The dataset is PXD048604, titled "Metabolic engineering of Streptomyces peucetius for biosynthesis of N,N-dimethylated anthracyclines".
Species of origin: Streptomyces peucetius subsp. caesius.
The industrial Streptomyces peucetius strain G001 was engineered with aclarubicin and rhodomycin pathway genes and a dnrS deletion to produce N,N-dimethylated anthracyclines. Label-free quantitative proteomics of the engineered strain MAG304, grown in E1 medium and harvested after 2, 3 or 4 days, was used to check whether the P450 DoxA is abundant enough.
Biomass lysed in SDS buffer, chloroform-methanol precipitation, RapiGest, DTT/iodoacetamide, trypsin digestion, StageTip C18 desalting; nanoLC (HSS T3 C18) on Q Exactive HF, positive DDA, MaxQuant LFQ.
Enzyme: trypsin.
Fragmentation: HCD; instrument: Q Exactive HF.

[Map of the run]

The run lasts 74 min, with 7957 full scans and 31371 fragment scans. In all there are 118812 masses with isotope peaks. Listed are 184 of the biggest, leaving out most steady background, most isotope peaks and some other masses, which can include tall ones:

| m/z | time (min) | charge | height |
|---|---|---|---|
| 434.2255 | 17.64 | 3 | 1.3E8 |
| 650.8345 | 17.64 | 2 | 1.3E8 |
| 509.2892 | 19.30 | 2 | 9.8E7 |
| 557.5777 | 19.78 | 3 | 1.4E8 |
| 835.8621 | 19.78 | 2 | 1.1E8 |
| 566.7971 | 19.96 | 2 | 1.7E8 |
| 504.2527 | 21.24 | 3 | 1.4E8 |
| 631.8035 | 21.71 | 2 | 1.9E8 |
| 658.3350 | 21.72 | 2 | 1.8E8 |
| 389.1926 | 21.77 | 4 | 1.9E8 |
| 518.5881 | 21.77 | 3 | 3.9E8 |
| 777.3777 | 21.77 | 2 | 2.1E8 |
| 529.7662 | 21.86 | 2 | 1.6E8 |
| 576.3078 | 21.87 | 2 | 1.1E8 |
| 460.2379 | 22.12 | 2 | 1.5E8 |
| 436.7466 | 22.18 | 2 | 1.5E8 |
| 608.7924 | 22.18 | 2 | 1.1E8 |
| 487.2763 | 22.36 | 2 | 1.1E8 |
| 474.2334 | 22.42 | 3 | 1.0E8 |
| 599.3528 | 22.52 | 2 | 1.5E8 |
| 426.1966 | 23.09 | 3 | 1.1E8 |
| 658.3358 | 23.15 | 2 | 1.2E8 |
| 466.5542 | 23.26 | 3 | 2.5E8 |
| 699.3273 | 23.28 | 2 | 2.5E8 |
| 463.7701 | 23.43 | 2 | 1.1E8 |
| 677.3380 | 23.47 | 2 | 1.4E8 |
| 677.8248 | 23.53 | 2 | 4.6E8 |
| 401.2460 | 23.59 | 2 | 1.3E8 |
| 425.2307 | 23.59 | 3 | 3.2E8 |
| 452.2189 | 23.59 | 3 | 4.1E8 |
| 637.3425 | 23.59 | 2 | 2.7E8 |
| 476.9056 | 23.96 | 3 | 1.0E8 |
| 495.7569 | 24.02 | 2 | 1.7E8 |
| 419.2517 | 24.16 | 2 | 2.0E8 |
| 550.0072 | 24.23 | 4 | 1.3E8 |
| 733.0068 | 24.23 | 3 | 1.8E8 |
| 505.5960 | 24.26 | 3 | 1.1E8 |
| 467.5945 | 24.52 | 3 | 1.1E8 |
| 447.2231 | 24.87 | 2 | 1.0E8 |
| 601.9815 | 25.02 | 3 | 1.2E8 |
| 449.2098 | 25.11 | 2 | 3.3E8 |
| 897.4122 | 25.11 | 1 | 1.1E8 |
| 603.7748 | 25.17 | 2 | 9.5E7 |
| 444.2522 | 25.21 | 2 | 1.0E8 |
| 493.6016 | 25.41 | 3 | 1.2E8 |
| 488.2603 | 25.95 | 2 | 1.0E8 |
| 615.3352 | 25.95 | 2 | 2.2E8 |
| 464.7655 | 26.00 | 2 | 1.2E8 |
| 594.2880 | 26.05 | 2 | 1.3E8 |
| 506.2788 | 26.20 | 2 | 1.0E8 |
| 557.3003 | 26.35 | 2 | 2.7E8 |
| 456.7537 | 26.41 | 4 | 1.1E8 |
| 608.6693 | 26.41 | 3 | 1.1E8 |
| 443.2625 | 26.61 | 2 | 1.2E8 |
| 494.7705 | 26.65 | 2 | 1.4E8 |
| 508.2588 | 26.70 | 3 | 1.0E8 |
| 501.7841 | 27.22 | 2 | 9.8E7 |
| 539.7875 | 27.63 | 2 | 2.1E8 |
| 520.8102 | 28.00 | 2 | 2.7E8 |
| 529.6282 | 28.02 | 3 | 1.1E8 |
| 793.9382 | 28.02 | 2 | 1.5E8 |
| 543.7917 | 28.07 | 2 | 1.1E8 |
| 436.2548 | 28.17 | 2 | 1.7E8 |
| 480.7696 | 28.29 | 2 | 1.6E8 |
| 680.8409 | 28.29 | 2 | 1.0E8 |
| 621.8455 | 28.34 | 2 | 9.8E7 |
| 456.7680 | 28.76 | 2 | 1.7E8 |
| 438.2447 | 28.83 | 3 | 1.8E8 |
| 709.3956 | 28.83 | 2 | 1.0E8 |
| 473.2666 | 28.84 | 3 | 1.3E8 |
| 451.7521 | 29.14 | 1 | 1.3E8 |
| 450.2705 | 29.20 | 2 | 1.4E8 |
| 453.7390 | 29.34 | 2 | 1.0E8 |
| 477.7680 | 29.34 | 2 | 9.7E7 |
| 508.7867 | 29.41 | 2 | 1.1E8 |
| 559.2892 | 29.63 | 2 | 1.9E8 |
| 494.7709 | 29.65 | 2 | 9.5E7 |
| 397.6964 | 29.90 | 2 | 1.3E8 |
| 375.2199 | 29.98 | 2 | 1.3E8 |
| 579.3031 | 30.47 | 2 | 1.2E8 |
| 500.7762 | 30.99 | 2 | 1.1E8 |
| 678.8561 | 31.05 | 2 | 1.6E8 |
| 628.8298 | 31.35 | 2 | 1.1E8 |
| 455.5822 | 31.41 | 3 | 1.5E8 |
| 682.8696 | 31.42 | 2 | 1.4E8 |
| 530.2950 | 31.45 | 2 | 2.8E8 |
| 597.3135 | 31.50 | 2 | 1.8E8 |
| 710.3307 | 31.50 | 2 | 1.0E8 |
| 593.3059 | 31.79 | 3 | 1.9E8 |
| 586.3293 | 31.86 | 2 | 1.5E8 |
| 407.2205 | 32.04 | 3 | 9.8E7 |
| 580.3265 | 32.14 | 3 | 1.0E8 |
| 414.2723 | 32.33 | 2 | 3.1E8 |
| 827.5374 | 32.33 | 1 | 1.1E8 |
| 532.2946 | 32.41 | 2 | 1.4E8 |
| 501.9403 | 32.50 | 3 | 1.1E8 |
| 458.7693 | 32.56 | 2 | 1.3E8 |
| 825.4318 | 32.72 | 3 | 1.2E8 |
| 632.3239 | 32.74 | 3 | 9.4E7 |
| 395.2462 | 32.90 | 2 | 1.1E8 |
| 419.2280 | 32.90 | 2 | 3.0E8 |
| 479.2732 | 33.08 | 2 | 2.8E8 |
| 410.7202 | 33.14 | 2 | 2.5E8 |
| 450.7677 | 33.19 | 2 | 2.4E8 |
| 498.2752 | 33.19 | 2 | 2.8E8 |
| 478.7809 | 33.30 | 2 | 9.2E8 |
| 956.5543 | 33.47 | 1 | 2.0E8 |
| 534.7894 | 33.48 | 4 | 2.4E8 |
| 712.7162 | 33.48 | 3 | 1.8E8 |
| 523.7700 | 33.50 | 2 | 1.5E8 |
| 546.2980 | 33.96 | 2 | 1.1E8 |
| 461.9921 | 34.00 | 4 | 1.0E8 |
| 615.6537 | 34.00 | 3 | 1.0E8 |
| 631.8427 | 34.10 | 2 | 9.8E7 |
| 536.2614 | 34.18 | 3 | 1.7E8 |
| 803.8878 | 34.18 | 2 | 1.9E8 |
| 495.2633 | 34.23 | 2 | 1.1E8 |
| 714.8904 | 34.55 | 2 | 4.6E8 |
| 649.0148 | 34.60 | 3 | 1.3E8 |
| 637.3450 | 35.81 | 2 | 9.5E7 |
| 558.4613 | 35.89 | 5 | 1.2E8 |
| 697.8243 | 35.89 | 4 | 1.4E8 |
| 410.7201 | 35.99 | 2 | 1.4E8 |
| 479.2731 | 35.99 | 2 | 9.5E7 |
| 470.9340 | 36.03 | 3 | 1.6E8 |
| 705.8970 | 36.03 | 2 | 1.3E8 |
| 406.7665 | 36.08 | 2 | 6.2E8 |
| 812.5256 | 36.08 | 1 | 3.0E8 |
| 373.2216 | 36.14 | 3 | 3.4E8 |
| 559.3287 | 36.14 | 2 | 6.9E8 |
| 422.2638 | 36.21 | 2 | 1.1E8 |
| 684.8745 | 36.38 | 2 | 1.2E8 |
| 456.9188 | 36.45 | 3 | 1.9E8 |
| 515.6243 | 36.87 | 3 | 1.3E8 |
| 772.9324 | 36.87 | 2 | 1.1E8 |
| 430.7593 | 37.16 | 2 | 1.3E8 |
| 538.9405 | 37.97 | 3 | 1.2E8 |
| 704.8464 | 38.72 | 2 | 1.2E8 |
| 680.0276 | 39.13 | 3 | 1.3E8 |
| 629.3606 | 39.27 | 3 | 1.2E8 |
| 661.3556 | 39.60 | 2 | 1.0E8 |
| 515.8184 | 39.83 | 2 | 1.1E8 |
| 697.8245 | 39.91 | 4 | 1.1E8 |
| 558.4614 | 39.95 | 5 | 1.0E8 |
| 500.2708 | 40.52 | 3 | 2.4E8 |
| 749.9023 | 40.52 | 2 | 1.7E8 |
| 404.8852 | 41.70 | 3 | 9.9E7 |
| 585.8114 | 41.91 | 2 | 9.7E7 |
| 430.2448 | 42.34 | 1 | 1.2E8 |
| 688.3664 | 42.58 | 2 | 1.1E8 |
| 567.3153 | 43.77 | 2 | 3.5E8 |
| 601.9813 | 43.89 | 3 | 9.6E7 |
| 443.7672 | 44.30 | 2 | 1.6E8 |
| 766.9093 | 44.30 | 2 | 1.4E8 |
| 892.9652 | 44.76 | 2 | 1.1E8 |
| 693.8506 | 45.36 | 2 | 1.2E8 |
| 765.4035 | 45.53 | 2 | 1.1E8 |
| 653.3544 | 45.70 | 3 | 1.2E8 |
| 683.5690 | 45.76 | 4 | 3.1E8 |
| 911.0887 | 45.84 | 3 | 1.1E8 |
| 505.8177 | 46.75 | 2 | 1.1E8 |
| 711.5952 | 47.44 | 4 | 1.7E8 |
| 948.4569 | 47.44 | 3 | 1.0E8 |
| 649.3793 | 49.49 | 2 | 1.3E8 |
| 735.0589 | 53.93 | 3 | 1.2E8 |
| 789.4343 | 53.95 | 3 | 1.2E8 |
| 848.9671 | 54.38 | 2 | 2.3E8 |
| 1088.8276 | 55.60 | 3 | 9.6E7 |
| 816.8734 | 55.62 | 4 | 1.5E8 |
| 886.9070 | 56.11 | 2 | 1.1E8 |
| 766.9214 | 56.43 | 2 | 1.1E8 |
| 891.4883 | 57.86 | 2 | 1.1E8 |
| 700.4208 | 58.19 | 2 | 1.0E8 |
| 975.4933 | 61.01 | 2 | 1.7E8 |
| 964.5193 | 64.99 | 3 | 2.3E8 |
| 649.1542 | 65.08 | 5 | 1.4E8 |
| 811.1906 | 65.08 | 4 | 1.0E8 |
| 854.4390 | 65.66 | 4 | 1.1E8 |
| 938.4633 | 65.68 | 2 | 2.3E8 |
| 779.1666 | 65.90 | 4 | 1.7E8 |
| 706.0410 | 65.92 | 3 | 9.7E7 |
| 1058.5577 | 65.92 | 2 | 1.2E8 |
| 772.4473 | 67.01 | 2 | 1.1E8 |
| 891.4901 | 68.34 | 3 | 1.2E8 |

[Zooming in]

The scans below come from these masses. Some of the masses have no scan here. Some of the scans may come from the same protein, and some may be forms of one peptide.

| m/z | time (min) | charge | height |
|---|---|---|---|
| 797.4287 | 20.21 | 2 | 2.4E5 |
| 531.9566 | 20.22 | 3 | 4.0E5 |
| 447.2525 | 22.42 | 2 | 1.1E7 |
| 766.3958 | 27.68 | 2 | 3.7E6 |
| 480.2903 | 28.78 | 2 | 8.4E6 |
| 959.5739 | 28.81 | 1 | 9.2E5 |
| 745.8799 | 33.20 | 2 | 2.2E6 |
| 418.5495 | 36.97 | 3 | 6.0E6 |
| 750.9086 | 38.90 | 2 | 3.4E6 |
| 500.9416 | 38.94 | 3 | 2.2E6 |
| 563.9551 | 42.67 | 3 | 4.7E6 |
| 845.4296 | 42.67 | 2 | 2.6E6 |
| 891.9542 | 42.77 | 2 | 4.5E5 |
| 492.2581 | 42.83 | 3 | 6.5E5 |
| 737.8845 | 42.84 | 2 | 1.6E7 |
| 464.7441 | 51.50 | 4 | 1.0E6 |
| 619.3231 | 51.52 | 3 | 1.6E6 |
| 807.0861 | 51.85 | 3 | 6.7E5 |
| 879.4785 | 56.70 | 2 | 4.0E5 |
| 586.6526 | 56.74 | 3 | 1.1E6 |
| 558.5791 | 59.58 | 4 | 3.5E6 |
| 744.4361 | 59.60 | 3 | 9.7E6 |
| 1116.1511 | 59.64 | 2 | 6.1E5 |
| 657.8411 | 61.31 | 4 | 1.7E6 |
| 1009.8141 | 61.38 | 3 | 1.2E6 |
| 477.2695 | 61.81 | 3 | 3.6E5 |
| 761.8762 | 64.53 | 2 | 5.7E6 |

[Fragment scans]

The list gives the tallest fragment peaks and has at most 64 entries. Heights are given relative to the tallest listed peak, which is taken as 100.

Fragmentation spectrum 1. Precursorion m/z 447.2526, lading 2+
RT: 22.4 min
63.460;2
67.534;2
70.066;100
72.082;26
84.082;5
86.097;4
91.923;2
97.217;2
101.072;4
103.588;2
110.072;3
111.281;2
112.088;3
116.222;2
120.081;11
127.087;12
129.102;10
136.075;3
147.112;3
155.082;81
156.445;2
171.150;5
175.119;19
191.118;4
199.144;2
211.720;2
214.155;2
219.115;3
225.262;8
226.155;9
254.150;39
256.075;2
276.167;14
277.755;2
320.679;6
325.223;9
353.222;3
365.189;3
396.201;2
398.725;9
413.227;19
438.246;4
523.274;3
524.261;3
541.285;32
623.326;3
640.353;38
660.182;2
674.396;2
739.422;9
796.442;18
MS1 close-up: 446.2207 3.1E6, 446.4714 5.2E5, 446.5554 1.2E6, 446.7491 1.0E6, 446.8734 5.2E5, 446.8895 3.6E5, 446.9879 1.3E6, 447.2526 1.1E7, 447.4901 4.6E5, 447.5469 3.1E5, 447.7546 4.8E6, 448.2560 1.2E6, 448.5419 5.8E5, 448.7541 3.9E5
Peak labels: none made
What it could be: no reliable match

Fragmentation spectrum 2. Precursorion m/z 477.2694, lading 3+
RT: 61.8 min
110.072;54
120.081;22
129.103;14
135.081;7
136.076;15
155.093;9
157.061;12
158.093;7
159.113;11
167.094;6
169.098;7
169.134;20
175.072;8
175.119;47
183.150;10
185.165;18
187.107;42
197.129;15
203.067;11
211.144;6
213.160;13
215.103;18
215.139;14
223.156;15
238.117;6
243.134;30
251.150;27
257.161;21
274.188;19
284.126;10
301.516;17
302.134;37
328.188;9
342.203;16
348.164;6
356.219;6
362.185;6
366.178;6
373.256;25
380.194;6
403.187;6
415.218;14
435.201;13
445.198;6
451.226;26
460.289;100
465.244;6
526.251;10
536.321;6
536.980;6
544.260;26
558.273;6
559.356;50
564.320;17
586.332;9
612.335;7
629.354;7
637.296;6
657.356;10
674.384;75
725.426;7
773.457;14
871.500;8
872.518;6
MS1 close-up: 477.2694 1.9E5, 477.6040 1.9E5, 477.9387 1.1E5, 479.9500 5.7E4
Peak labels:
- y1-NH3, 158.09
- int(VS-CO), 159.11
- int(VS-H2O), 169.10
- a2, 175.07
- y1, 175.12
- int(VL-CO), 185.17
- int(VS), 187.11
- b2, 203.07
- int(VL), 213.16
- int(DV), 215.10
- int(LE-CO), 215.14
- int(LE), 243.13
- y2-NH3, 257.16
- y2, 274.19
- b3-H2O, 284.13
- b3, 302.13
- int(DVL), 328.19
- int(VLE), 342.20
- int(LEL), 356.22
- y3, 373.26
- b4, 415.22
- y4, 460.29
- b5-H2O, 526.25
- b5, 544.26
- y5, 559.36
- y6, 674.38
- y7, 773.46
What it could be:
  SDVLELVDVSVVR - confident, 99%
From: ABC transporter ATP-binding protein (OGH68_07805, A0ABY6I341)

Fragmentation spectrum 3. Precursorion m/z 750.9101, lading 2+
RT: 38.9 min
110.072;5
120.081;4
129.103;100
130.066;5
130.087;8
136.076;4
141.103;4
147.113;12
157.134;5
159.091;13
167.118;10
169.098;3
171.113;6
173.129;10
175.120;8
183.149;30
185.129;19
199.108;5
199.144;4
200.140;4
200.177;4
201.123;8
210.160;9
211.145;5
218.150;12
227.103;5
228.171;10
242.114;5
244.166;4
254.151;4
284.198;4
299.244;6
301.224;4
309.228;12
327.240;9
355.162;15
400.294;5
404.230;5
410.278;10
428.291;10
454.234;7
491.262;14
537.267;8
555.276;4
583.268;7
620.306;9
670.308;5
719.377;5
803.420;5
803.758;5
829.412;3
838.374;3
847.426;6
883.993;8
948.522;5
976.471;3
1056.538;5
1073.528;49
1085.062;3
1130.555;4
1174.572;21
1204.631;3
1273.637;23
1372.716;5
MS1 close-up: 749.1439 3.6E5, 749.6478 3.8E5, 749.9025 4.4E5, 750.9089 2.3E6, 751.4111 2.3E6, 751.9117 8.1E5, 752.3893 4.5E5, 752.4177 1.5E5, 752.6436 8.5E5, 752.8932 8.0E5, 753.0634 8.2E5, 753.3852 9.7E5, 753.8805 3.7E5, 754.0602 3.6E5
Peak labels:
- y1-H2O, 129.10
- y1-NH3, 130.09
- y1, 147.11
- immonium W, 159.09
- int(TP-CO), 171.11
- int(TP), 199.11
- int(VV), 199.14
- y2-H2O, 200.14
- a2, 200.18
- y2-NH3, 201.12
- b2-H2O, 210.16
- b2-NH3, 211.15
- y2, 218.15
- int(PE), 227.10
- b2, 228.17
- a3, 299.24
- b3-H2O, 309.23
- b3, 327.24
- int(PEQ), 355.16
- a4, 400.29
- y3, 404.23
- b4-H2O, 410.28
- b4, 428.29
- int(PEQV), 454.23
- y4, 491.26
- y9++, 537.27
- y5, 620.31
- int(PEQVES), 670.31
- y6, 719.38
- y7-H2O, 829.41
- y7, 847.43
- y8, 976.47
- y9, 1073.53
- y10, 1174.57
- y11, 1273.64
- y12, 1372.72
What it could be:
  KVVTPEQVESWAK - confident, 99%
From: Ferric nitrobindin-like protein (OGH68_16850, A0ABY6I7N0)

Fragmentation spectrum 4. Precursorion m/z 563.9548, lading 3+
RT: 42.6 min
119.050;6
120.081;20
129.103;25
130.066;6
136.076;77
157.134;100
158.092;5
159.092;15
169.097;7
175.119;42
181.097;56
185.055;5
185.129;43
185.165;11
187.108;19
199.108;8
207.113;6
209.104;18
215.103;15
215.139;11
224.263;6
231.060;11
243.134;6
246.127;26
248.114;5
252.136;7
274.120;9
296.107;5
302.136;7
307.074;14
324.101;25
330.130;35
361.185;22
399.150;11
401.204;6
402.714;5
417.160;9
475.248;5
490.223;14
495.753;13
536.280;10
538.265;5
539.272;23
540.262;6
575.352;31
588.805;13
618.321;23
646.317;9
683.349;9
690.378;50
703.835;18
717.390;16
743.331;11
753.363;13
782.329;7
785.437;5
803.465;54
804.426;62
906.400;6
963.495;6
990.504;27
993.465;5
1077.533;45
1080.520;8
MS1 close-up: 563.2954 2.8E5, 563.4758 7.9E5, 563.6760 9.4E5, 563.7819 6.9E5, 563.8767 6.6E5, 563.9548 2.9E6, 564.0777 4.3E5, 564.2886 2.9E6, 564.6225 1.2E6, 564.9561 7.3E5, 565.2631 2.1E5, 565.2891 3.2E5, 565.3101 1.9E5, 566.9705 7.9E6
Peak labels:
- a2, 157.13
- y1-NH3, 158.09
- immonium W, 159.09
- int(VS-H2O), 169.10
- y1, 175.12
- y3++, 181.10
- b2, 185.13
- int(VS), 187.11
- int(VD), 215.10
- int(DD), 231.06
- int(SW), 274.12
- int(DVS), 302.14
- int(VDD), 330.13
- y3, 361.19
- y7++, 402.71
- int(DDVS), 417.16
- y4, 490.22
- y8++, 495.75
- y9++, 539.27
- y10++, 588.81
- y5, 618.32
- y11++, 646.32
- y12++, 703.84
- y6, 717.39
- y13++, 753.36
- y7, 804.43
- y8, 990.50
- y9, 1077.53
What it could be:
  ALVDDVSWSVKEGER - confident, 99%
From: ABC transporter ATP-binding protein (OGH68_07805, A0ABY6I341)

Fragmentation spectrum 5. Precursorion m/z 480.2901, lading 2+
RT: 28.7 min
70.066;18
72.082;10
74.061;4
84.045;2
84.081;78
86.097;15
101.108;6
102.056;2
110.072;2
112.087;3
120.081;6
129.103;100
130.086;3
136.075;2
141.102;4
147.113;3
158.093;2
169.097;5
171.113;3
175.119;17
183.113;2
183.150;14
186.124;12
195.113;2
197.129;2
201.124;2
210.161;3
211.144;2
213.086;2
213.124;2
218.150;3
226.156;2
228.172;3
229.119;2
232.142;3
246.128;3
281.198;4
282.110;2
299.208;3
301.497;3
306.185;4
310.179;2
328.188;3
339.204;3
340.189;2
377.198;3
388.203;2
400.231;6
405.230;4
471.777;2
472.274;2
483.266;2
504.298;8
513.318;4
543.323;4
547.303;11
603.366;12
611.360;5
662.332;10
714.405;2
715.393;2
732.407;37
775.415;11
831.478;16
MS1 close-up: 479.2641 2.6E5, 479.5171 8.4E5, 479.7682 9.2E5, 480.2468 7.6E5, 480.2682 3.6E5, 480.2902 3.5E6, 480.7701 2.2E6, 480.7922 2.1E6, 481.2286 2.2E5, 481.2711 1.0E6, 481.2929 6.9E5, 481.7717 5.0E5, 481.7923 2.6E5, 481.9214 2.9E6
Peak labels:
- immonium V, 72.08
- immonium E-H2O, 84.05
- immonium K-NH3, 84.08
- a1, 101.11
- immonium E, 102.06
- immonium R-NH3, 112.09
- y1-NH3, 158.09
- y1, 175.12
- b2-H2O, 210.16
- b2-NH3, 211.14
- b2, 228.17
- int(VEV-H2O), 310.18
- int(VEV), 328.19
- b3-H2O, 339.20
- b3-NH3, 340.19
- y3-NH3, 388.20
- y3, 405.23
- precursor-NH3++, 471.78
- y4, 504.30
- y5, 603.37
- y6-H2O, 714.41
- y6, 732.41
- y7, 831.48
What it could be:
  KVEVVMVR - confident, 99%
From: Ferric nitrobindin-like protein (OGH68_16850, A0ABY6I7N0)

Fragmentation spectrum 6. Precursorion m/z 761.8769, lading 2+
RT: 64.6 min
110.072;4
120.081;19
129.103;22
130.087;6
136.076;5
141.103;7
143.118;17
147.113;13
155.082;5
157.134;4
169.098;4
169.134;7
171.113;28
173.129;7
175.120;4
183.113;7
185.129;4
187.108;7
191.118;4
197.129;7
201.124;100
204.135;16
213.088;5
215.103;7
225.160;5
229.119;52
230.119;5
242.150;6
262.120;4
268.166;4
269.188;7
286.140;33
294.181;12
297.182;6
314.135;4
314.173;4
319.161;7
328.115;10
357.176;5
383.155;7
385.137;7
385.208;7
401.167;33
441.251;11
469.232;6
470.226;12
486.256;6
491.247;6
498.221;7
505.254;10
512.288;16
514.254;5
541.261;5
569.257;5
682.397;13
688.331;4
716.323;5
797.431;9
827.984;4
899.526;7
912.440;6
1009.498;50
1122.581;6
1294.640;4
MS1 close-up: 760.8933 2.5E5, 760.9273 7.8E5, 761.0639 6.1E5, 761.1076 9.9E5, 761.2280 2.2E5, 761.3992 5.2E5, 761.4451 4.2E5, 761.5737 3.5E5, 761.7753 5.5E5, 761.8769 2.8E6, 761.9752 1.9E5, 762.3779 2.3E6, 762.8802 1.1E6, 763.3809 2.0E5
Peak labels:
- immonium F, 120.08
- y1-H2O, 129.10
- y1-NH3, 130.09
- int(LG-CO), 143.12
- y1, 147.11
- int(IA-CO), 157.13
- int(LG), 171.11
- int(IA), 185.13
- a2, 201.12
- int(PD), 213.09
- b2, 229.12
- b2 iso1, 230.12
- int(GIA), 242.15
- b3, 286.14
- y2, 294.18
- int(PDD), 328.12
- int(DGIA), 357.18
- b4-H2O, 383.16
- int(PDDG), 385.14
- b4, 401.17
- y3, 441.25
- a5, 486.26
- int(PDDGI), 498.22
- y9++, 505.25
- y4, 512.29
- b5, 514.25
- int(PDDGIA), 569.26
- y6, 682.40
- y7, 797.43
- y8, 912.44
- y9, 1009.50
- y10, 1122.58
- y12, 1294.64
What it could be:
  DLGDLPDDGIAFFK - confident, 99%
From: Ferric nitrobindin-like protein (OGH68_16850, A0ABY6I7N0)

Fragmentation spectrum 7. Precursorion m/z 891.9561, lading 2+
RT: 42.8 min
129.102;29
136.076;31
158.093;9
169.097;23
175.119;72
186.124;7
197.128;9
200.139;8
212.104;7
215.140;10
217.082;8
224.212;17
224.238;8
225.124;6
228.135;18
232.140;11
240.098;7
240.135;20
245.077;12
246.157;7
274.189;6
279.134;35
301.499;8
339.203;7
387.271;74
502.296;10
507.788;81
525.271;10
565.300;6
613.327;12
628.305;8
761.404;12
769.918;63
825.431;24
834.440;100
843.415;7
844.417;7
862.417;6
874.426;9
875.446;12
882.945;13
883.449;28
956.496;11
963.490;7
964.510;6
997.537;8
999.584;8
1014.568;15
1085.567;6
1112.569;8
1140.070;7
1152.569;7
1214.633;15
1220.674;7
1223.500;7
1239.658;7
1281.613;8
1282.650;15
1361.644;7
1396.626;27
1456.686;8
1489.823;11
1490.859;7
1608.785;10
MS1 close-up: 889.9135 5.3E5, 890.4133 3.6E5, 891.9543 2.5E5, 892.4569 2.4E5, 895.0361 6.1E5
Peak labels:
- y1-NH3, 158.09
- int(PA), 169.10
- y1, 175.12
- a2, 217.08
- int(LGG), 228.14
- int(PAA), 240.14
- b2, 245.08
- y2, 274.19
- y3, 387.27
- y4, 502.30
- y9++, 507.79
- y10++, 565.30
- y5-H2O, 613.33
- y15-NH3++, 761.40
- y15++, 769.92
- y16-H2O++, 825.43
- y16++, 834.44
- precursor-H2O++, 882.95
- y9-NH3, 997.54
- y9, 1014.57
- y10-NH3, 1112.57
- b12, 1152.57
- b13, 1281.61
- b14, 1396.63
- b16, 1608.79
What it could be:
  DEPAAGLDLGGREDLVR - confident, 99%
From: ABC transporter ATP-binding protein (OGH68_07805, A0ABY6I341)

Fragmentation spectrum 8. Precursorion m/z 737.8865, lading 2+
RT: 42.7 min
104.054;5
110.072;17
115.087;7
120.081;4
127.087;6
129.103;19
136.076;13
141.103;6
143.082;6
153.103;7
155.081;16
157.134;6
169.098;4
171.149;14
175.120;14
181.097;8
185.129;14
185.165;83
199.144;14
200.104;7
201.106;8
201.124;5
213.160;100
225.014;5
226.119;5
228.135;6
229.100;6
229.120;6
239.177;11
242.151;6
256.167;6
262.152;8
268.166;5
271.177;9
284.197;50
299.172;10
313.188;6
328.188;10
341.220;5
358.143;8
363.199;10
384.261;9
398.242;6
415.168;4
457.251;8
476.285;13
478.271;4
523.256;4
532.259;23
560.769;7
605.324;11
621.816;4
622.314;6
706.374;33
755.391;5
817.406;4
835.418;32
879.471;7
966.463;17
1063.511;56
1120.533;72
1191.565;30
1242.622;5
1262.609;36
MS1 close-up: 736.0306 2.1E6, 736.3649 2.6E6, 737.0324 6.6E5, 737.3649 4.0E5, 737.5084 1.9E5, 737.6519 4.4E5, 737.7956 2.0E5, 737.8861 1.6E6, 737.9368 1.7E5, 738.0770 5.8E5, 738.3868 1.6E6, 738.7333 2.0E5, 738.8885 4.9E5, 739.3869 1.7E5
Peak labels:
- immonium M, 104.05
- int(AA-CO), 115.09
- int(GP-CO), 127.09
- int(AA), 143.08
- int(GP), 155.08
- int(LA-CO), 157.13
- y1, 175.12
- int(LA), 185.13
- a2, 185.17
- int(AAG), 200.10
- int(PM-CO), 201.11
- b2, 213.16
- int(AGP), 226.12
- int(PM), 229.10
- int(LAA), 256.17
- y2, 262.15
- b3, 284.20
- int(LAAG), 313.19
- int(PME), 358.14
- y3, 363.20
- int(GPME), 415.17
- y4, 476.29
- y9-H2O++, 523.26
- y9++, 532.26
- y10++, 560.77
- y5, 605.32
- y6, 706.37
- y7-H2O, 817.41
- y7, 835.42
- y8, 966.46
- y9, 1063.51
- y10, 1120.53
- y11, 1191.57
- y12, 1262.61
What it could be:
  VLAAGPMETELTSR - confident, 99%
From: ABC transporter ATP-binding protein (OGH68_07805, A0ABY6I341)

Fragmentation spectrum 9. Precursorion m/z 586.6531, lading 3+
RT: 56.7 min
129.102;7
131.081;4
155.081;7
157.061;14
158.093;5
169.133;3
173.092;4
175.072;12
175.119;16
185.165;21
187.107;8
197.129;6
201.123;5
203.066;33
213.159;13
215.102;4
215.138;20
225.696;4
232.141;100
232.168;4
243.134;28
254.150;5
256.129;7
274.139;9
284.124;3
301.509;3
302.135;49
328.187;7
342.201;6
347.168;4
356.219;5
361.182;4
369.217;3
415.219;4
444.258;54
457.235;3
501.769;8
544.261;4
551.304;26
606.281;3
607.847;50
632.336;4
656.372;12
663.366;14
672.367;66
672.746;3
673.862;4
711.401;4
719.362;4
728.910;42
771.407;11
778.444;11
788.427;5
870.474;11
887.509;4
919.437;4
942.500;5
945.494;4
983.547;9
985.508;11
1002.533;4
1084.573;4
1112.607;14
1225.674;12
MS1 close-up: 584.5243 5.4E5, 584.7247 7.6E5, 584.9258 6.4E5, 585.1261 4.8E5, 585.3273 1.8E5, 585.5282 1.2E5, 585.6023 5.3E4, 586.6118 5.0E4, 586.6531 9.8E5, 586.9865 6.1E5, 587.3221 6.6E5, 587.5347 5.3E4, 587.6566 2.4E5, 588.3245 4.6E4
Against scan 2, the neutral mass is about 328.15 Da heavier. The peaks in common include that scan's b2, b3, b4, b5 and y1. Moved by the same mass: scan 2's y5 to 887.51 (y8 here), y6 to 1002.53 (y9 here).
Peak labels:
- y1-NH3, 158.09
- a2, 175.07
- y1, 175.12
- int(VL-CO), 185.17
- int(VS), 187.11
- b2, 203.07
- int(VL), 213.16
- int(DV), 215.10
- y2, 232.14
- y4-H2O++, 243.13
- a3, 274.14
- b3-H2O, 284.12
- b3, 302.14
- int(DVL), 328.19
- y6-H2O++, 342.20
- y3, 347.17
- int(LEL), 356.22
- b4, 415.22
- y8++, 444.26
- y9++, 501.77
- b5, 544.26
- y10++, 551.30
- y11++, 607.85
- y12-H2O++, 663.37
- y12++, 672.37
- y13++, 728.91
- y7-NH3, 771.41
- y14++, 778.44
- y8-NH3, 870.47
- y8, 887.51
- y9-NH3, 985.51
- y9, 1002.53
- y10-NH3, 1084.57
What it could be:
  SDVLELVDVSVVRDGR - confident, 99%
From: ABC transporter ATP-binding protein (OGH68_07805, A0ABY6I341)

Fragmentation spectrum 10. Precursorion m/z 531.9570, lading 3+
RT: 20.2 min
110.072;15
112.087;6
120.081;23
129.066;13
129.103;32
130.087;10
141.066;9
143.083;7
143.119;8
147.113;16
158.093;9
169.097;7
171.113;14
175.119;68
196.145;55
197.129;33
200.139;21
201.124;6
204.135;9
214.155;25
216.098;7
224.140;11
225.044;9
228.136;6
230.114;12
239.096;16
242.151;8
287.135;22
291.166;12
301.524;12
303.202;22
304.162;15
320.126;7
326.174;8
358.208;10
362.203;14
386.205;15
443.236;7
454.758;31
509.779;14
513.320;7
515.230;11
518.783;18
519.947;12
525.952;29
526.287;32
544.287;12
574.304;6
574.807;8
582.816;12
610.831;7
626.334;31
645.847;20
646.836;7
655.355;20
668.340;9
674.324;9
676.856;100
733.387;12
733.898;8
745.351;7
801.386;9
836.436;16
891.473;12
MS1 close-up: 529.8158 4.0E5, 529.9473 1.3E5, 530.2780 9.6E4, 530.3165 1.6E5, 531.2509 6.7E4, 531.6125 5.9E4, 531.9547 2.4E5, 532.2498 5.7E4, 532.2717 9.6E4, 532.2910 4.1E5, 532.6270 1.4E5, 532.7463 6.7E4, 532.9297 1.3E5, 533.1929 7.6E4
Peak labels:
- immonium R-NH3, 112.09
- int(AG), 129.07
- y1-NH3, 158.09
- int(PA), 169.10
- y1, 175.12
- a2, 214.16
- int(SQ), 216.10
- b2-H2O, 224.14
- b2, 242.15
- b3-NH3, 326.17
- y9++, 454.76
- b9-H2O++, 509.78
- b9++, 518.78
- precursor-H2O+++, 525.95
- precursor-NH3+++, 526.29
- b11-NH3++, 574.30
- b11-NH3++ iso1, 574.81
- b11++, 582.82
- y12++, 626.33
- y7, 655.36
- b6-H2O, 668.34
- y13++, 676.86
- y9-NH3, 891.47
What it could be:
  QLTSQQPRPAGPGTR - confident, 99%
From: PLP-dependent aminotransferase family protein (OGH68_05795, A0ABY6I215)

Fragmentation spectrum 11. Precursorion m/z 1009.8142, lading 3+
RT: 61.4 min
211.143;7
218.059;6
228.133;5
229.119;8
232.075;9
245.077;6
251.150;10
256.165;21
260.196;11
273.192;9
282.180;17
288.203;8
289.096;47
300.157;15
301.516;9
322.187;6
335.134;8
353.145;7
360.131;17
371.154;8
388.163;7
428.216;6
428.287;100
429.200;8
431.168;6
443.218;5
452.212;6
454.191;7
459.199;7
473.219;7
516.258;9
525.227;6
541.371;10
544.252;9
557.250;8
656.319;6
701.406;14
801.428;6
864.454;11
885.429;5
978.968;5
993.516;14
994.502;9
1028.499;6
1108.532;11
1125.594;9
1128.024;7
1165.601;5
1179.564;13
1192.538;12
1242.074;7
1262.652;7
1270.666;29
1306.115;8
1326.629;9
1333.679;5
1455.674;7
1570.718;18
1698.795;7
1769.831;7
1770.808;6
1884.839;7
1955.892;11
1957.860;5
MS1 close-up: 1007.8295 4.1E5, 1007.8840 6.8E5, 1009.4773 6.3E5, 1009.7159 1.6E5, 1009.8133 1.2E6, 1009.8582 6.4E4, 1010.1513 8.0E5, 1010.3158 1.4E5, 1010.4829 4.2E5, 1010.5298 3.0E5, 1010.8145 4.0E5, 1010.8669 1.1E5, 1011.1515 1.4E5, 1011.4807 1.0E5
Peak labels: none made
What it could be: none found

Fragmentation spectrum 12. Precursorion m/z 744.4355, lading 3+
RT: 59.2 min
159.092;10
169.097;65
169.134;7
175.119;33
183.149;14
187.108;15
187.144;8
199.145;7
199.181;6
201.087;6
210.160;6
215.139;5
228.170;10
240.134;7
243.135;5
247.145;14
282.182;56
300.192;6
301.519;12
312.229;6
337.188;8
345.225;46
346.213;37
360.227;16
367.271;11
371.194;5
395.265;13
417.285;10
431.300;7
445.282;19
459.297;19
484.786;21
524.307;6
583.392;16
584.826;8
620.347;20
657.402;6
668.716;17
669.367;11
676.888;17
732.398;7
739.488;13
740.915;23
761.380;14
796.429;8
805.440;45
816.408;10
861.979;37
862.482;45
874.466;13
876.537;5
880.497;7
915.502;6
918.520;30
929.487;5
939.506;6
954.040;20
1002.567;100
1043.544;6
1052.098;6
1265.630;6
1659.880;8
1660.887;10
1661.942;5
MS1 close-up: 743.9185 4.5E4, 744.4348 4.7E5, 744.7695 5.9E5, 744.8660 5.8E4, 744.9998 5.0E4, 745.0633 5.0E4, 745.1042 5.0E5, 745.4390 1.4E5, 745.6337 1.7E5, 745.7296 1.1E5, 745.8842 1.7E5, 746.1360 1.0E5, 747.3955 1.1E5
Peak labels:
- int(PA), 169.10
- y1, 175.12
- int(AE), 201.09
- b2-H2O, 210.16
- int(IE-CO), 215.14
- b2, 228.17
- int(APA), 240.13
- int(IE), 243.14
- int(PAL), 282.18
- y3, 345.23
- int(IEQ), 371.19
- int(PALI), 395.27
- y9++, 484.79
- int(PALIE), 524.31
- y11++, 584.83
- y12++, 620.35
- y19+++, 668.72
- y13++, 676.89
- y14-NH3++, 732.40
- y14++, 740.92
- y15-H2O++, 796.43
- y15++, 805.44
- y16++, 861.98
- y16++ iso1, 862.48
- y8-NH3, 880.50
- y17++, 918.52
- y18++, 954.04
- y19++, 1002.57
- y20++, 1052.10
What it could be:
  KVPALIEQLAAEAPARIDAVR - confident, 99%

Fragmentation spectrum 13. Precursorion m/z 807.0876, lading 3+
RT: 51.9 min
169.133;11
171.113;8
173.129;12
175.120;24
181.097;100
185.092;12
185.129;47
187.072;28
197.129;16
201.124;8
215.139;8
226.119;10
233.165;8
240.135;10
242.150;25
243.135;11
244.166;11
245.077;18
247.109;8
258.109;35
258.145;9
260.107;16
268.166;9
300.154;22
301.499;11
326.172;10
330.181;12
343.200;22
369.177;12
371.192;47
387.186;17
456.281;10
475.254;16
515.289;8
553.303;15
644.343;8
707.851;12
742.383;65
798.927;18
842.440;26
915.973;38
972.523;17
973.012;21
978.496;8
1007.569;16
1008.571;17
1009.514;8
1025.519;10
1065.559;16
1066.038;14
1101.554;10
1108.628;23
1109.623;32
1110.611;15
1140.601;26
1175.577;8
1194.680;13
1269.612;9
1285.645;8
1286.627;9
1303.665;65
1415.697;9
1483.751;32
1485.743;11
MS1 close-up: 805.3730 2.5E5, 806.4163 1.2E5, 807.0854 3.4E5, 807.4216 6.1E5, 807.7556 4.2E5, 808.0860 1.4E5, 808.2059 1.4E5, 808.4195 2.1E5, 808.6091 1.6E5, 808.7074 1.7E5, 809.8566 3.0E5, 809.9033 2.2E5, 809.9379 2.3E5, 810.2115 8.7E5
Peak labels: none made
What it could be: no reliable match

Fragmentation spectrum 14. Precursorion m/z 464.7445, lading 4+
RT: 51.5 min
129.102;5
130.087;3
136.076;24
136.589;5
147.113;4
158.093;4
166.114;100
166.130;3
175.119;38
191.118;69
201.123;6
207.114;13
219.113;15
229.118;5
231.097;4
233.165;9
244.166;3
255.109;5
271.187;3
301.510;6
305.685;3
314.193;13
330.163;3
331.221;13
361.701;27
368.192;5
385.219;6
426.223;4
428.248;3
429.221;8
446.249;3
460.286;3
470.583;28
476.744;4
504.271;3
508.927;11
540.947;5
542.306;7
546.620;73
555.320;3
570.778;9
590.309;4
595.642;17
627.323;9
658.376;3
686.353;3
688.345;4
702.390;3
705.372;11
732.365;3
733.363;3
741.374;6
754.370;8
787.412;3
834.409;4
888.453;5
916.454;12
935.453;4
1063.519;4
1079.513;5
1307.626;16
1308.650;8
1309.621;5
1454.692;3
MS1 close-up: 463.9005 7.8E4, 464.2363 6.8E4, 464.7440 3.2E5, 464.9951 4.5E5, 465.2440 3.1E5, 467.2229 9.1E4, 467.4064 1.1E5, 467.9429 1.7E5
Peak labels:
- immonium Y, 136.08
- y1-NH3, 158.09
- y2++, 166.11
- y1, 175.12
- a2, 191.12
- int(LD-CO), 201.12
- b2, 219.11
- int(LD), 229.12
- int(TE), 231.10
- y2-NH3, 314.19
- y2, 331.22
- y5++, 361.70
- int(LDR), 385.22
- y6++, 426.22
- y3, 446.25
- y11+++, 470.58
- y7++, 476.74
- y12+++, 508.93
- y4-NH3, 542.31
- y13+++, 546.62
- y9++, 570.78
- y14+++, 595.64
- y10++, 627.32
- y11++, 705.37
- b13-H2O++, 754.37
- y6-NH3, 834.41
- y7-NH3, 935.45
What it could be:
  AFLDRLGMTEYLDRR - confident, 99%
From: ABC transporter ATP-binding protein (OGH68_07805, A0ABY6I341)

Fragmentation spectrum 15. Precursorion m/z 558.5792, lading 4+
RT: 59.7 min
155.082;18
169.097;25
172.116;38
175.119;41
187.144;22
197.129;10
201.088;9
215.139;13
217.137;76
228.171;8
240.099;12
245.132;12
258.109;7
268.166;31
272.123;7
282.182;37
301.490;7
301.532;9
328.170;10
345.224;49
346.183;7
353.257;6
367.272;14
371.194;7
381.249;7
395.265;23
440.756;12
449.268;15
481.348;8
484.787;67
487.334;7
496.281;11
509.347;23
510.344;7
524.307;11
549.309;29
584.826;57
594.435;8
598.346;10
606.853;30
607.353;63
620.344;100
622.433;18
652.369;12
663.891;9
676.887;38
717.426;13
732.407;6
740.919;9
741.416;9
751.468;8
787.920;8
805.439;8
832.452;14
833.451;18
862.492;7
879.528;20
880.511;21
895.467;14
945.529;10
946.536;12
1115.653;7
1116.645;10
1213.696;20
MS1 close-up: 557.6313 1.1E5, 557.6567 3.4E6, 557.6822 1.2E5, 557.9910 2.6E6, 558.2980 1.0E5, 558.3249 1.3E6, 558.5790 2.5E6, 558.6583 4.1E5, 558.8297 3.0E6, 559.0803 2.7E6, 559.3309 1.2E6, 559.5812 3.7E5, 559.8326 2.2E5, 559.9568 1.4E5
The same neutral mass as scan 12, at another charge and at about the same time. Shared peaks include scan 12's y1, y3, y9++, y11++, y12++, y13++, y14++ and y15++.
Peak labels:
- int(PA), 169.10
- y1, 175.12
- int(VP), 197.13
- int(AE), 201.09
- b2, 228.17
- int(EQ-H2O), 240.10
- int(EQ), 258.11
- int(VPA), 268.17
- int(AAE), 272.12
- int(PAL), 282.18
- y3, 345.22
- int(IEQ), 371.19
- int(VPAL), 381.25
- int(PALI), 395.27
- y8-NH3++, 440.76
- y8++, 449.27
- a5, 481.35
- y9++, 484.79
- b5, 509.35
- int(PALIE), 524.31
- y10++, 549.31
- y11++, 584.83
- a6, 594.44
- y12++, 620.34
- b6, 622.43
- int(PALIEQ), 652.37
- y13++, 676.89
- y14-NH3++, 732.41
- y14++, 740.92
- y14++ iso1, 741.42
- b7, 751.47
- y15++, 805.44
- b8, 879.53
- y8-NH3, 880.51
- y18-NH3++, 945.53
What it could be:
  KVPALIEQLAAEAPARIDAVR - confident, 99%
Apparently also in the isolation window: MITLPGLLDTEAIRK (3+), giving b2 245.13, b3 346.18, y4 487.33, y6 717.43, y7 832.45

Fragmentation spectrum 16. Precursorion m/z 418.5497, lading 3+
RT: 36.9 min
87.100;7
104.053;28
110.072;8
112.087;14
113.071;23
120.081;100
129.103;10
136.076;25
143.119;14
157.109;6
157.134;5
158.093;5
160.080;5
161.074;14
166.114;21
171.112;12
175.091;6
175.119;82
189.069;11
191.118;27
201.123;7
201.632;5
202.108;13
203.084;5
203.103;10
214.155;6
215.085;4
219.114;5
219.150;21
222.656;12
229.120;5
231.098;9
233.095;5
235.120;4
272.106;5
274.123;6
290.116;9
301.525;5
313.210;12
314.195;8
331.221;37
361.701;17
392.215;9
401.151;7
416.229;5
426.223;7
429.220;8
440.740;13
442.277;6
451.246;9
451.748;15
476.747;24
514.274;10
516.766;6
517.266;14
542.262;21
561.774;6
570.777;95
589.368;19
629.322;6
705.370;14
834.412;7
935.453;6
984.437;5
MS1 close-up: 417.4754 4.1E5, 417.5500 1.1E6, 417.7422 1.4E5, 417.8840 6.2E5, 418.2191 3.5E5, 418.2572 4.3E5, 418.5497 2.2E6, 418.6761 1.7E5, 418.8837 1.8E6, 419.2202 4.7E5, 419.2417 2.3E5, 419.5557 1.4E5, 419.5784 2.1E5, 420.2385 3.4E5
Compared with scan 14, the neutral mass is about 602.32 Da lighter. Shared peaks include that scan's y1, y2, y2++, y5++, y6++, y7++ and y9++.
Peak labels:
- immonium M, 104.05
- immonium R-NH3, 112.09
- immonium Y, 136.08
- a2, 143.12
- y1-H2O, 157.11
- y1-NH3, 158.09
- int(GM-CO), 161.07
- y2++, 166.11
- b2, 171.11
- y1, 175.12
- int(GM), 189.07
- int(LD-CO), 201.12
- int(TE-CO), 203.10
- int(MT-H2O), 215.09
- int(LD), 229.12
- int(TE), 231.10
- int(MT), 233.10
- int(GMT-H2O), 272.11
- int(GMT), 290.12
- y2-H2O, 313.21
- y2-NH3, 314.20
- y2, 331.22
- y5++, 361.70
- y6++, 426.22
- y3-NH3, 429.22
- y7++, 476.75
- y8++, 542.26
- y9-H2O++, 561.77
- y9++, 570.78
- y5-NH3, 705.37
- y6-NH3, 834.41
- y7-NH3, 935.45
What it could be:
  LGMTEYLDRR - confident, 99%
From: ABC transporter ATP-binding protein (OGH68_07805, A0ABY6I341)

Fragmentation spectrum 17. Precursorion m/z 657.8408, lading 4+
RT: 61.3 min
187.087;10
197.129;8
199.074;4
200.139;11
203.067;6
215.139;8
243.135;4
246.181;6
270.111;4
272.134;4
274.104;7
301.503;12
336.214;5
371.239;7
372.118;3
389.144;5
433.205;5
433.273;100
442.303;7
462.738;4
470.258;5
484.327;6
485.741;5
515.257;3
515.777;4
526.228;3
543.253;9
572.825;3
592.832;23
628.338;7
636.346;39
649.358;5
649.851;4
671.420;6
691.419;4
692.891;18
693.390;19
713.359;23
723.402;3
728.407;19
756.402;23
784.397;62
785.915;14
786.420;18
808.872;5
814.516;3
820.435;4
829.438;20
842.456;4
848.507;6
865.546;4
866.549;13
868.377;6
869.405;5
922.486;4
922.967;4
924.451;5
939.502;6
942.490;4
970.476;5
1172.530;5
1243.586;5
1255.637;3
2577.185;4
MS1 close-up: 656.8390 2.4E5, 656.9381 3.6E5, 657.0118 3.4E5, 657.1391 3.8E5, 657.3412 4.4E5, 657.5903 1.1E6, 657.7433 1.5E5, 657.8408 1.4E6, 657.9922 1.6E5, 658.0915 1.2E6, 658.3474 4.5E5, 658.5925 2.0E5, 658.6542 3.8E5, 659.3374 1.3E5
Peak labels:
- int(PV), 197.13
- int(SD), 203.07
- int(DGP), 270.11
- b2, 272.13
- int(SDA), 274.10
- y3, 371.24
- int(WSD), 389.14
- y8++, 433.27
- y4, 484.33
- b9++, 485.74
- a5, 515.26
- b5-NH3, 526.23
- b5, 543.25
- y11++, 592.83
- y12++, 636.35
- y13++, 692.89
- y13++ iso1, 693.39
- b7, 713.36
- y14++, 728.41
- a8, 756.40
- b8, 784.40
- y15++, 785.92
- y15++ iso1, 786.42
- y16-H2O++, 820.44
- y16++, 829.44
- y8-NH3, 848.51
- y8, 865.55
- y8 iso1, 866.55
- y17++, 922.49
- b9, 970.48
- b11, 1172.53
What it could be:
  DREAALGAWSDALSGFDGPARLPVR as its M+1 isotope - confident, 99%

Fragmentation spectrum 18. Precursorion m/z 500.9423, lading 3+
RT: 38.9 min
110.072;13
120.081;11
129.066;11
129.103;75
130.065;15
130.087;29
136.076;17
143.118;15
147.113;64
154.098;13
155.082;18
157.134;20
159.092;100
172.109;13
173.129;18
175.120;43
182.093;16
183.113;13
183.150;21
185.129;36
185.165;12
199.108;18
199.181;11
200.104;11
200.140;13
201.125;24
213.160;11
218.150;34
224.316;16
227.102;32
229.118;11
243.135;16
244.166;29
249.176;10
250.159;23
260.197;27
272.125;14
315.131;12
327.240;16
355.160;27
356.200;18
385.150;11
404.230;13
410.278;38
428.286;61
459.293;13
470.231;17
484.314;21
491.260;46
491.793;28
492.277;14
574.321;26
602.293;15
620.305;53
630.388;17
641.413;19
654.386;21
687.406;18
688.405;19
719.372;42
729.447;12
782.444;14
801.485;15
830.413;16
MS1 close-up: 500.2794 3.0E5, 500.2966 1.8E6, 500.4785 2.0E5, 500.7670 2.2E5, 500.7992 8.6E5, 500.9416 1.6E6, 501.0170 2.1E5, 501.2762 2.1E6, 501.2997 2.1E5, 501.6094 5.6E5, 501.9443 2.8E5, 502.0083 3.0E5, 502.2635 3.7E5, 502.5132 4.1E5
The same neutral mass as scan 3, at another charge and at about the same time. The peaks in common include that scan's b3, b4, y1, y2, y3, y4, y5 and y6.
Peak labels:
- y1-H2O, 129.10
- y1-NH3, 130.09
- y1, 147.11
- immonium W, 159.09
- y2-H2O, 200.14
- y2-NH3, 201.13
- y2, 218.15
- b3, 327.24
- int(PEQ), 355.16
- y3, 404.23
- b4-H2O, 410.28
- b4, 428.29
- y4, 491.26
- y5-H2O, 602.29
- y5, 620.31
- b6, 654.39
- y6, 719.37
- b7, 782.44
- y7-NH3, 830.41
What it could be:
  KVVTPEQVESWAK - confident, 99%
From: Ferric nitrobindin-like protein (OGH68_16850, A0ABY6I7N0)

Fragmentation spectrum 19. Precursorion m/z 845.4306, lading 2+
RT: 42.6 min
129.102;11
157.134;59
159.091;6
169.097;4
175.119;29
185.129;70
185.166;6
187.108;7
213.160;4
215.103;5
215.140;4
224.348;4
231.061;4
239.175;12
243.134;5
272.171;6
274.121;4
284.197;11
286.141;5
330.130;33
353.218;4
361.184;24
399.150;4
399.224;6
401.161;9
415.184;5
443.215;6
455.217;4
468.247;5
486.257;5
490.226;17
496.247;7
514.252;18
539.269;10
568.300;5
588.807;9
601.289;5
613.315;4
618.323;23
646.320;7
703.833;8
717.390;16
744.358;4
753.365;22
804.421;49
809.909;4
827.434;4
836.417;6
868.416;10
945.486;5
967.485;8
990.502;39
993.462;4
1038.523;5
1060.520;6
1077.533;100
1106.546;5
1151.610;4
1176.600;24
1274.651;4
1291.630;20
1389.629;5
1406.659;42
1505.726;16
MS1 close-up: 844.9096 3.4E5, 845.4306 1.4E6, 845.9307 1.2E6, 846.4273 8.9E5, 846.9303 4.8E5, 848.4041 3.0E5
The same neutral mass as scan 4, at another charge and at about the same time. Recurring here: scan 4's y7, y8, y9, y9++, y10++, y11++, y12++ and y13++.
Peak labels:
- a2, 157.13
- immonium W, 159.09
- int(VS-H2O), 169.10
- y1, 175.12
- b2, 185.13
- int(LV-CO), 185.17
- int(VS), 187.11
- int(LV), 213.16
- int(VD), 215.10
- int(DD), 231.06
- int(SW), 274.12
- b3, 284.20
- int(VDD), 330.13
- y3, 361.18
- b4, 399.22
- int(LVDD), 443.22
- a5, 486.26
- y4, 490.23
- b5, 514.25
- y9++, 539.27
- y10++, 588.81
- y5-NH3, 601.29
- b6, 613.32
- y5, 618.32
- y11++, 646.32
- y12++, 703.83
- y6, 717.39
- y13-H2O++, 744.36
- y13++, 753.37
- y7, 804.42
- y14++, 809.91
- precursor-H2O++, 836.42
- b8-H2O, 868.42
- y8, 990.50
- y9, 1077.53
- y10, 1176.60
- y11, 1291.63
- y12-NH3, 1389.63
- y12, 1406.66
- y13, 1505.73
What it could be:
  ALVDDVSWSVKEGER - confident, 99%
From: ABC transporter ATP-binding protein (OGH68_07805, A0ABY6I341)

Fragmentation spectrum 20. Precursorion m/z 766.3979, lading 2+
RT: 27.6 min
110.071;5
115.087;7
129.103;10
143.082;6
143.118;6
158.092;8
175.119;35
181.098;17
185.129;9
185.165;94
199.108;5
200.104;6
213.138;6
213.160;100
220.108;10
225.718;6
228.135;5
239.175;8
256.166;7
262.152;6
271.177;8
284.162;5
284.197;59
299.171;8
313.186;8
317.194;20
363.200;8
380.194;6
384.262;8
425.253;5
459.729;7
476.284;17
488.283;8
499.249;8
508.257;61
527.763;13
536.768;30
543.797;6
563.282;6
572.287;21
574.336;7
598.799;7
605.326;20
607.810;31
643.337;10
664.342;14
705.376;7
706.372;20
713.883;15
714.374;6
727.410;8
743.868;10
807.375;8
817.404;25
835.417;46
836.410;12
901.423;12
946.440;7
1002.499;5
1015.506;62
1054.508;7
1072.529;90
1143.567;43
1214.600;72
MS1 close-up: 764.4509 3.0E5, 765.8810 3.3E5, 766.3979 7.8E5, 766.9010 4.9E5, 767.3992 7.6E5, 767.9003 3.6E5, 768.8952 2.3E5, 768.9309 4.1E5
Peak labels: none made
What it could be: unknown

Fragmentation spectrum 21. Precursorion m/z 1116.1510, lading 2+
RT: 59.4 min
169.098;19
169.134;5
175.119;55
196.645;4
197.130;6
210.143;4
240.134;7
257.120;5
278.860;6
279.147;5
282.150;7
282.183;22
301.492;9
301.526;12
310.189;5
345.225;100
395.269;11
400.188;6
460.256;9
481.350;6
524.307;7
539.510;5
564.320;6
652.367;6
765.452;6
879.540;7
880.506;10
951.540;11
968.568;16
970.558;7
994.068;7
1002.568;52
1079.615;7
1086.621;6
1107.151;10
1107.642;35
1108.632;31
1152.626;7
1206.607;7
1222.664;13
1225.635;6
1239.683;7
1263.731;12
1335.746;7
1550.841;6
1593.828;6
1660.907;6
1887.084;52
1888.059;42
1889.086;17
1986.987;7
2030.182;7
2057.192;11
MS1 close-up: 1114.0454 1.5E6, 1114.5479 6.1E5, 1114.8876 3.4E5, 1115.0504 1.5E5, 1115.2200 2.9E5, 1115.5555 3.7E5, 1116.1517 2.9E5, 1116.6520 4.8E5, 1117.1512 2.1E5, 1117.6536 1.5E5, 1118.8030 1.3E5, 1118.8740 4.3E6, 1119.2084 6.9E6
Same neutral mass as scan 15, in a different charge state and at about the same time. The peaks in common include scan 15's b8, y1 and y3.
Peak labels:
- int(PA), 169.10
- int(VP-CO), 169.13
- y1, 175.12
- int(VP), 197.13
- int(APA), 240.13
- int(PAL), 282.18
- y3, 345.23
- int(PALI), 395.27
- y4, 460.26
- int(PALIE), 524.31
- int(PALIEQ), 652.37
- b8, 879.54
- y8-NH3, 880.51
- y9-NH3, 951.54
- y9, 968.57
- b19-H2O++, 970.56
- y19-NH3++, 994.07
- y19++, 1002.57
- y10-H2O, 1079.62
- precursor-H2O++, 1107.15
- precursor-NH3++, 1107.64
- y12-NH3, 1222.66
- y12, 1239.68
- b12, 1263.73
- y13-NH3, 1335.75
- b18, 1887.08
- y18-H2O, 1889.09
- b20, 2057.19
What it could be:
  KVPALIEQLAAEAPARIDAVR - probable, 90%

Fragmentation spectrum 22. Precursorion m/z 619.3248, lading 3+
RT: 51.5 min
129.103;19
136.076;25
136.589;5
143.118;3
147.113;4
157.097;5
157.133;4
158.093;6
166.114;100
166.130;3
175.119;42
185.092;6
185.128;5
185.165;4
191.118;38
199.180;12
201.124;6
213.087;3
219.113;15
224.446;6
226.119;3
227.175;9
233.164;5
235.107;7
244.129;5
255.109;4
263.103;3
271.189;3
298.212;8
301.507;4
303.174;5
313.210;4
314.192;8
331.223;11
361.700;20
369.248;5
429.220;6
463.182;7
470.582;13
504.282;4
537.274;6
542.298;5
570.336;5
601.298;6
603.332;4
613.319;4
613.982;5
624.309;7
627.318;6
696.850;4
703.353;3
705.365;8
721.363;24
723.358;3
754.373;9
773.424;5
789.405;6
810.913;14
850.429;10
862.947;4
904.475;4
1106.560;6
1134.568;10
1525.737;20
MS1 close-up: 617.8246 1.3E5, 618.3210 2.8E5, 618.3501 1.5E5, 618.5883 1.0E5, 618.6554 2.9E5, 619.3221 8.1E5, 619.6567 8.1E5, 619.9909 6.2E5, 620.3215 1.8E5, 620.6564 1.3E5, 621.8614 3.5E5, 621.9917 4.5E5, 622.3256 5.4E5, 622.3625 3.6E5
The same neutral mass as scan 14, at another charge and at about the same time. Shared peaks include scan 14's b2, y1, y2, y2++, y5++, y10++ and y11++.
Peak labels:
- immonium Y, 136.08
- y1-NH3, 158.09
- y2++, 166.11
- y1, 175.12
- a2, 191.12
- b2, 219.11
- y2-H2O, 313.21
- b3-H2O, 314.19
- y2, 331.22
- y5++, 361.70
- b4-H2O, 429.22
- y4-NH3, 542.30
- b5, 603.33
- precursor-H2O+++, 613.32
- y10++, 627.32
- b12-H2O++, 696.85
- y11++, 705.37
- b13-H2O++, 754.37
- b7, 773.42
- y13-NH3++, 810.91
- b8, 904.48
- a10, 1106.56
- b10, 1134.57
- b13, 1525.74
What it could be:
  AFLDRLGMTEYLDRR - confident, 99%
From: ABC transporter ATP-binding protein (OGH68_07805, A0ABY6I341)

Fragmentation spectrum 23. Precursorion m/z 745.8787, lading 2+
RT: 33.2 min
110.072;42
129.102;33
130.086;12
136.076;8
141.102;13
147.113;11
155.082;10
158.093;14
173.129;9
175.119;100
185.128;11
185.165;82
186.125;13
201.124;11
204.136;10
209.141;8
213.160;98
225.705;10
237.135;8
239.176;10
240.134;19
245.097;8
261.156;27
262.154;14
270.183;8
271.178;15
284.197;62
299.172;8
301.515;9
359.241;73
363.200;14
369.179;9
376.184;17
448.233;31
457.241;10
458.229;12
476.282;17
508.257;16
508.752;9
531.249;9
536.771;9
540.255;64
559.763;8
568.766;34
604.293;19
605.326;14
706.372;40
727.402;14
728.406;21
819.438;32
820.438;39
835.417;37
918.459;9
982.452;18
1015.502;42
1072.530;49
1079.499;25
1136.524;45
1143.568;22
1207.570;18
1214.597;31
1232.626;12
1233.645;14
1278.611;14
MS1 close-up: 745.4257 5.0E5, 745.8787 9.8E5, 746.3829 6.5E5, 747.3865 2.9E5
Compared with scan 8, this peptide measures about 15.98 Da heavier. The peaks in common include that scan's b3, y1, y2, y3, y4, y5, y6 and y7. Moved by the same mass, divided by the ion's charge: that scan's y8 to 982.45, y9 to 1079.50, y9++ to 540.26, y10 to 1136.52, y10++ to 568.77.
Peak labels:
- int(GP), 155.08
- y1-NH3, 158.09
- y1, 175.12
- int(LA), 185.13
- a2, 185.17
- b2, 213.16
- int(PM(+15.99)), 245.10
- y2, 262.15
- b3, 284.20
- y3, 363.20
- y4, 476.28
- y9-CH4SO++, 508.26
- y9-H2O++, 531.25
- y10-CH4SO++, 536.77
- y9++, 540.26
- y10-H2O++, 559.76
- y10++, 568.77
- y11++, 604.29
- y5, 605.33
- y6, 706.37
- y7, 835.42
- y8-CH4SO, 918.46
- y8, 982.45
- y9-CH4SO, 1015.50
- y10-CH4SO, 1072.53
- y9, 1079.50
- y10, 1136.52
- y11-CH4SO, 1143.57
- y11, 1207.57
- y12-CH4SO, 1214.60
- y12, 1278.61
What it could be:
  VLAAGPM(+15.99)ETELTSR - confident, 99%
From: ABC transporter ATP-binding protein (OGH68_07805, A0ABY6I341)

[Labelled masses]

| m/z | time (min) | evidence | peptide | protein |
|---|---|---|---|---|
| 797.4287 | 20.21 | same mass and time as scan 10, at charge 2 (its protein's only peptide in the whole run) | QLTSQQPRPAGPGTR | PLP-dependent aminotransferase family protein (A0ABY6I215) (rests on one peptide) |
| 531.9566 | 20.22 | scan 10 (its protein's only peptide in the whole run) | QLTSQQPRPAGPGTR | PLP-dependent aminotransferase family protein (A0ABY6I215) (rests on one peptide) |
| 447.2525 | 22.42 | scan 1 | unknown | - |
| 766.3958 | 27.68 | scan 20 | unknown | - |
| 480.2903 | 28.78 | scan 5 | KVEVVMVR | Ferric nitrobindin-like protein (A0ABY6I7N0) |
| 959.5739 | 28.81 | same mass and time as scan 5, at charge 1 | KVEVVMVR | Ferric nitrobindin-like protein (A0ABY6I7N0) |
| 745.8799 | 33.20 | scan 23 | VLAAGPM(+15.99)ETELTSR | ABC transporter ATP-binding protein (A0ABY6I341) |
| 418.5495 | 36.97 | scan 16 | LGMTEYLDRR | ABC transporter ATP-binding protein (A0ABY6I341) |
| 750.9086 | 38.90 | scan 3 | KVVTPEQVESWAK | Ferric nitrobindin-like protein (A0ABY6I7N0) |
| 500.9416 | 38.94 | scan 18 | KVVTPEQVESWAK | Ferric nitrobindin-like protein (A0ABY6I7N0) |
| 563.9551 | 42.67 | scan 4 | ALVDDVSWSVKEGER | ABC transporter ATP-binding protein (A0ABY6I341) |
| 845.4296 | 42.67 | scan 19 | ALVDDVSWSVKEGER | ABC transporter ATP-binding protein (A0ABY6I341) |
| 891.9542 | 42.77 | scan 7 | DEPAAGLDLGGREDLVR | ABC transporter ATP-binding protein (A0ABY6I341) |
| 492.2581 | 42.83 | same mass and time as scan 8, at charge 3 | VLAAGPMETELTSR | ABC transporter ATP-binding protein (A0ABY6I341) |
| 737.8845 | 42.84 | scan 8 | VLAAGPMETELTSR | ABC transporter ATP-binding protein (A0ABY6I341) |
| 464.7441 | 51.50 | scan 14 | AFLDRLGMTEYLDRR | ABC transporter ATP-binding protein (A0ABY6I341) |
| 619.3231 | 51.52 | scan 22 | AFLDRLGMTEYLDRR | ABC transporter ATP-binding protein (A0ABY6I341) |
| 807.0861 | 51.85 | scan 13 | unknown | - |
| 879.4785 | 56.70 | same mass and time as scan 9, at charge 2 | SDVLELVDVSVVRDGR | ABC transporter ATP-binding protein (A0ABY6I341) |
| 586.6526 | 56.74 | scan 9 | SDVLELVDVSVVRDGR | ABC transporter ATP-binding protein (A0ABY6I341) |
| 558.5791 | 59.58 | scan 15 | KVPALIEQLAAEAPARIDAVR | - |
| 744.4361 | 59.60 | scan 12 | KVPALIEQLAAEAPARIDAVR | - |
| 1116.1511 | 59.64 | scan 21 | KVPALIEQLAAEAPARIDAVR | - |
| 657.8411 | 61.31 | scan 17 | DREAALGAWSDALSGFDGPARLPVR as its M+1 isotope | - |
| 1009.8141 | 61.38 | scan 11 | unknown | - |
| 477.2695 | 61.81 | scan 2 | SDVLELVDVSVVR | ABC transporter ATP-binding protein (A0ABY6I341) |
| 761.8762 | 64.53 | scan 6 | DLGDLPDDGIAFFK | Ferric nitrobindin-like protein (A0ABY6I7N0) |

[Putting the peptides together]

- Scans 2, 4, 7, 8, 9, 14, 16, 19, 22 and 23: 7 peptides of ABC transporter ATP-binding protein (OGH68_07805, A0ABY6I341). These scans cover residues 2-32, 126-140, 168-184 and 223-236 of its 263 residues.
- Scans 3, 5, 6 and 18: 3 peptides of Ferric nitrobindin-like protein (OGH68_16850, A0ABY6I7N0). These scans cover residues 85-92 and 164-190 of its 190 residues.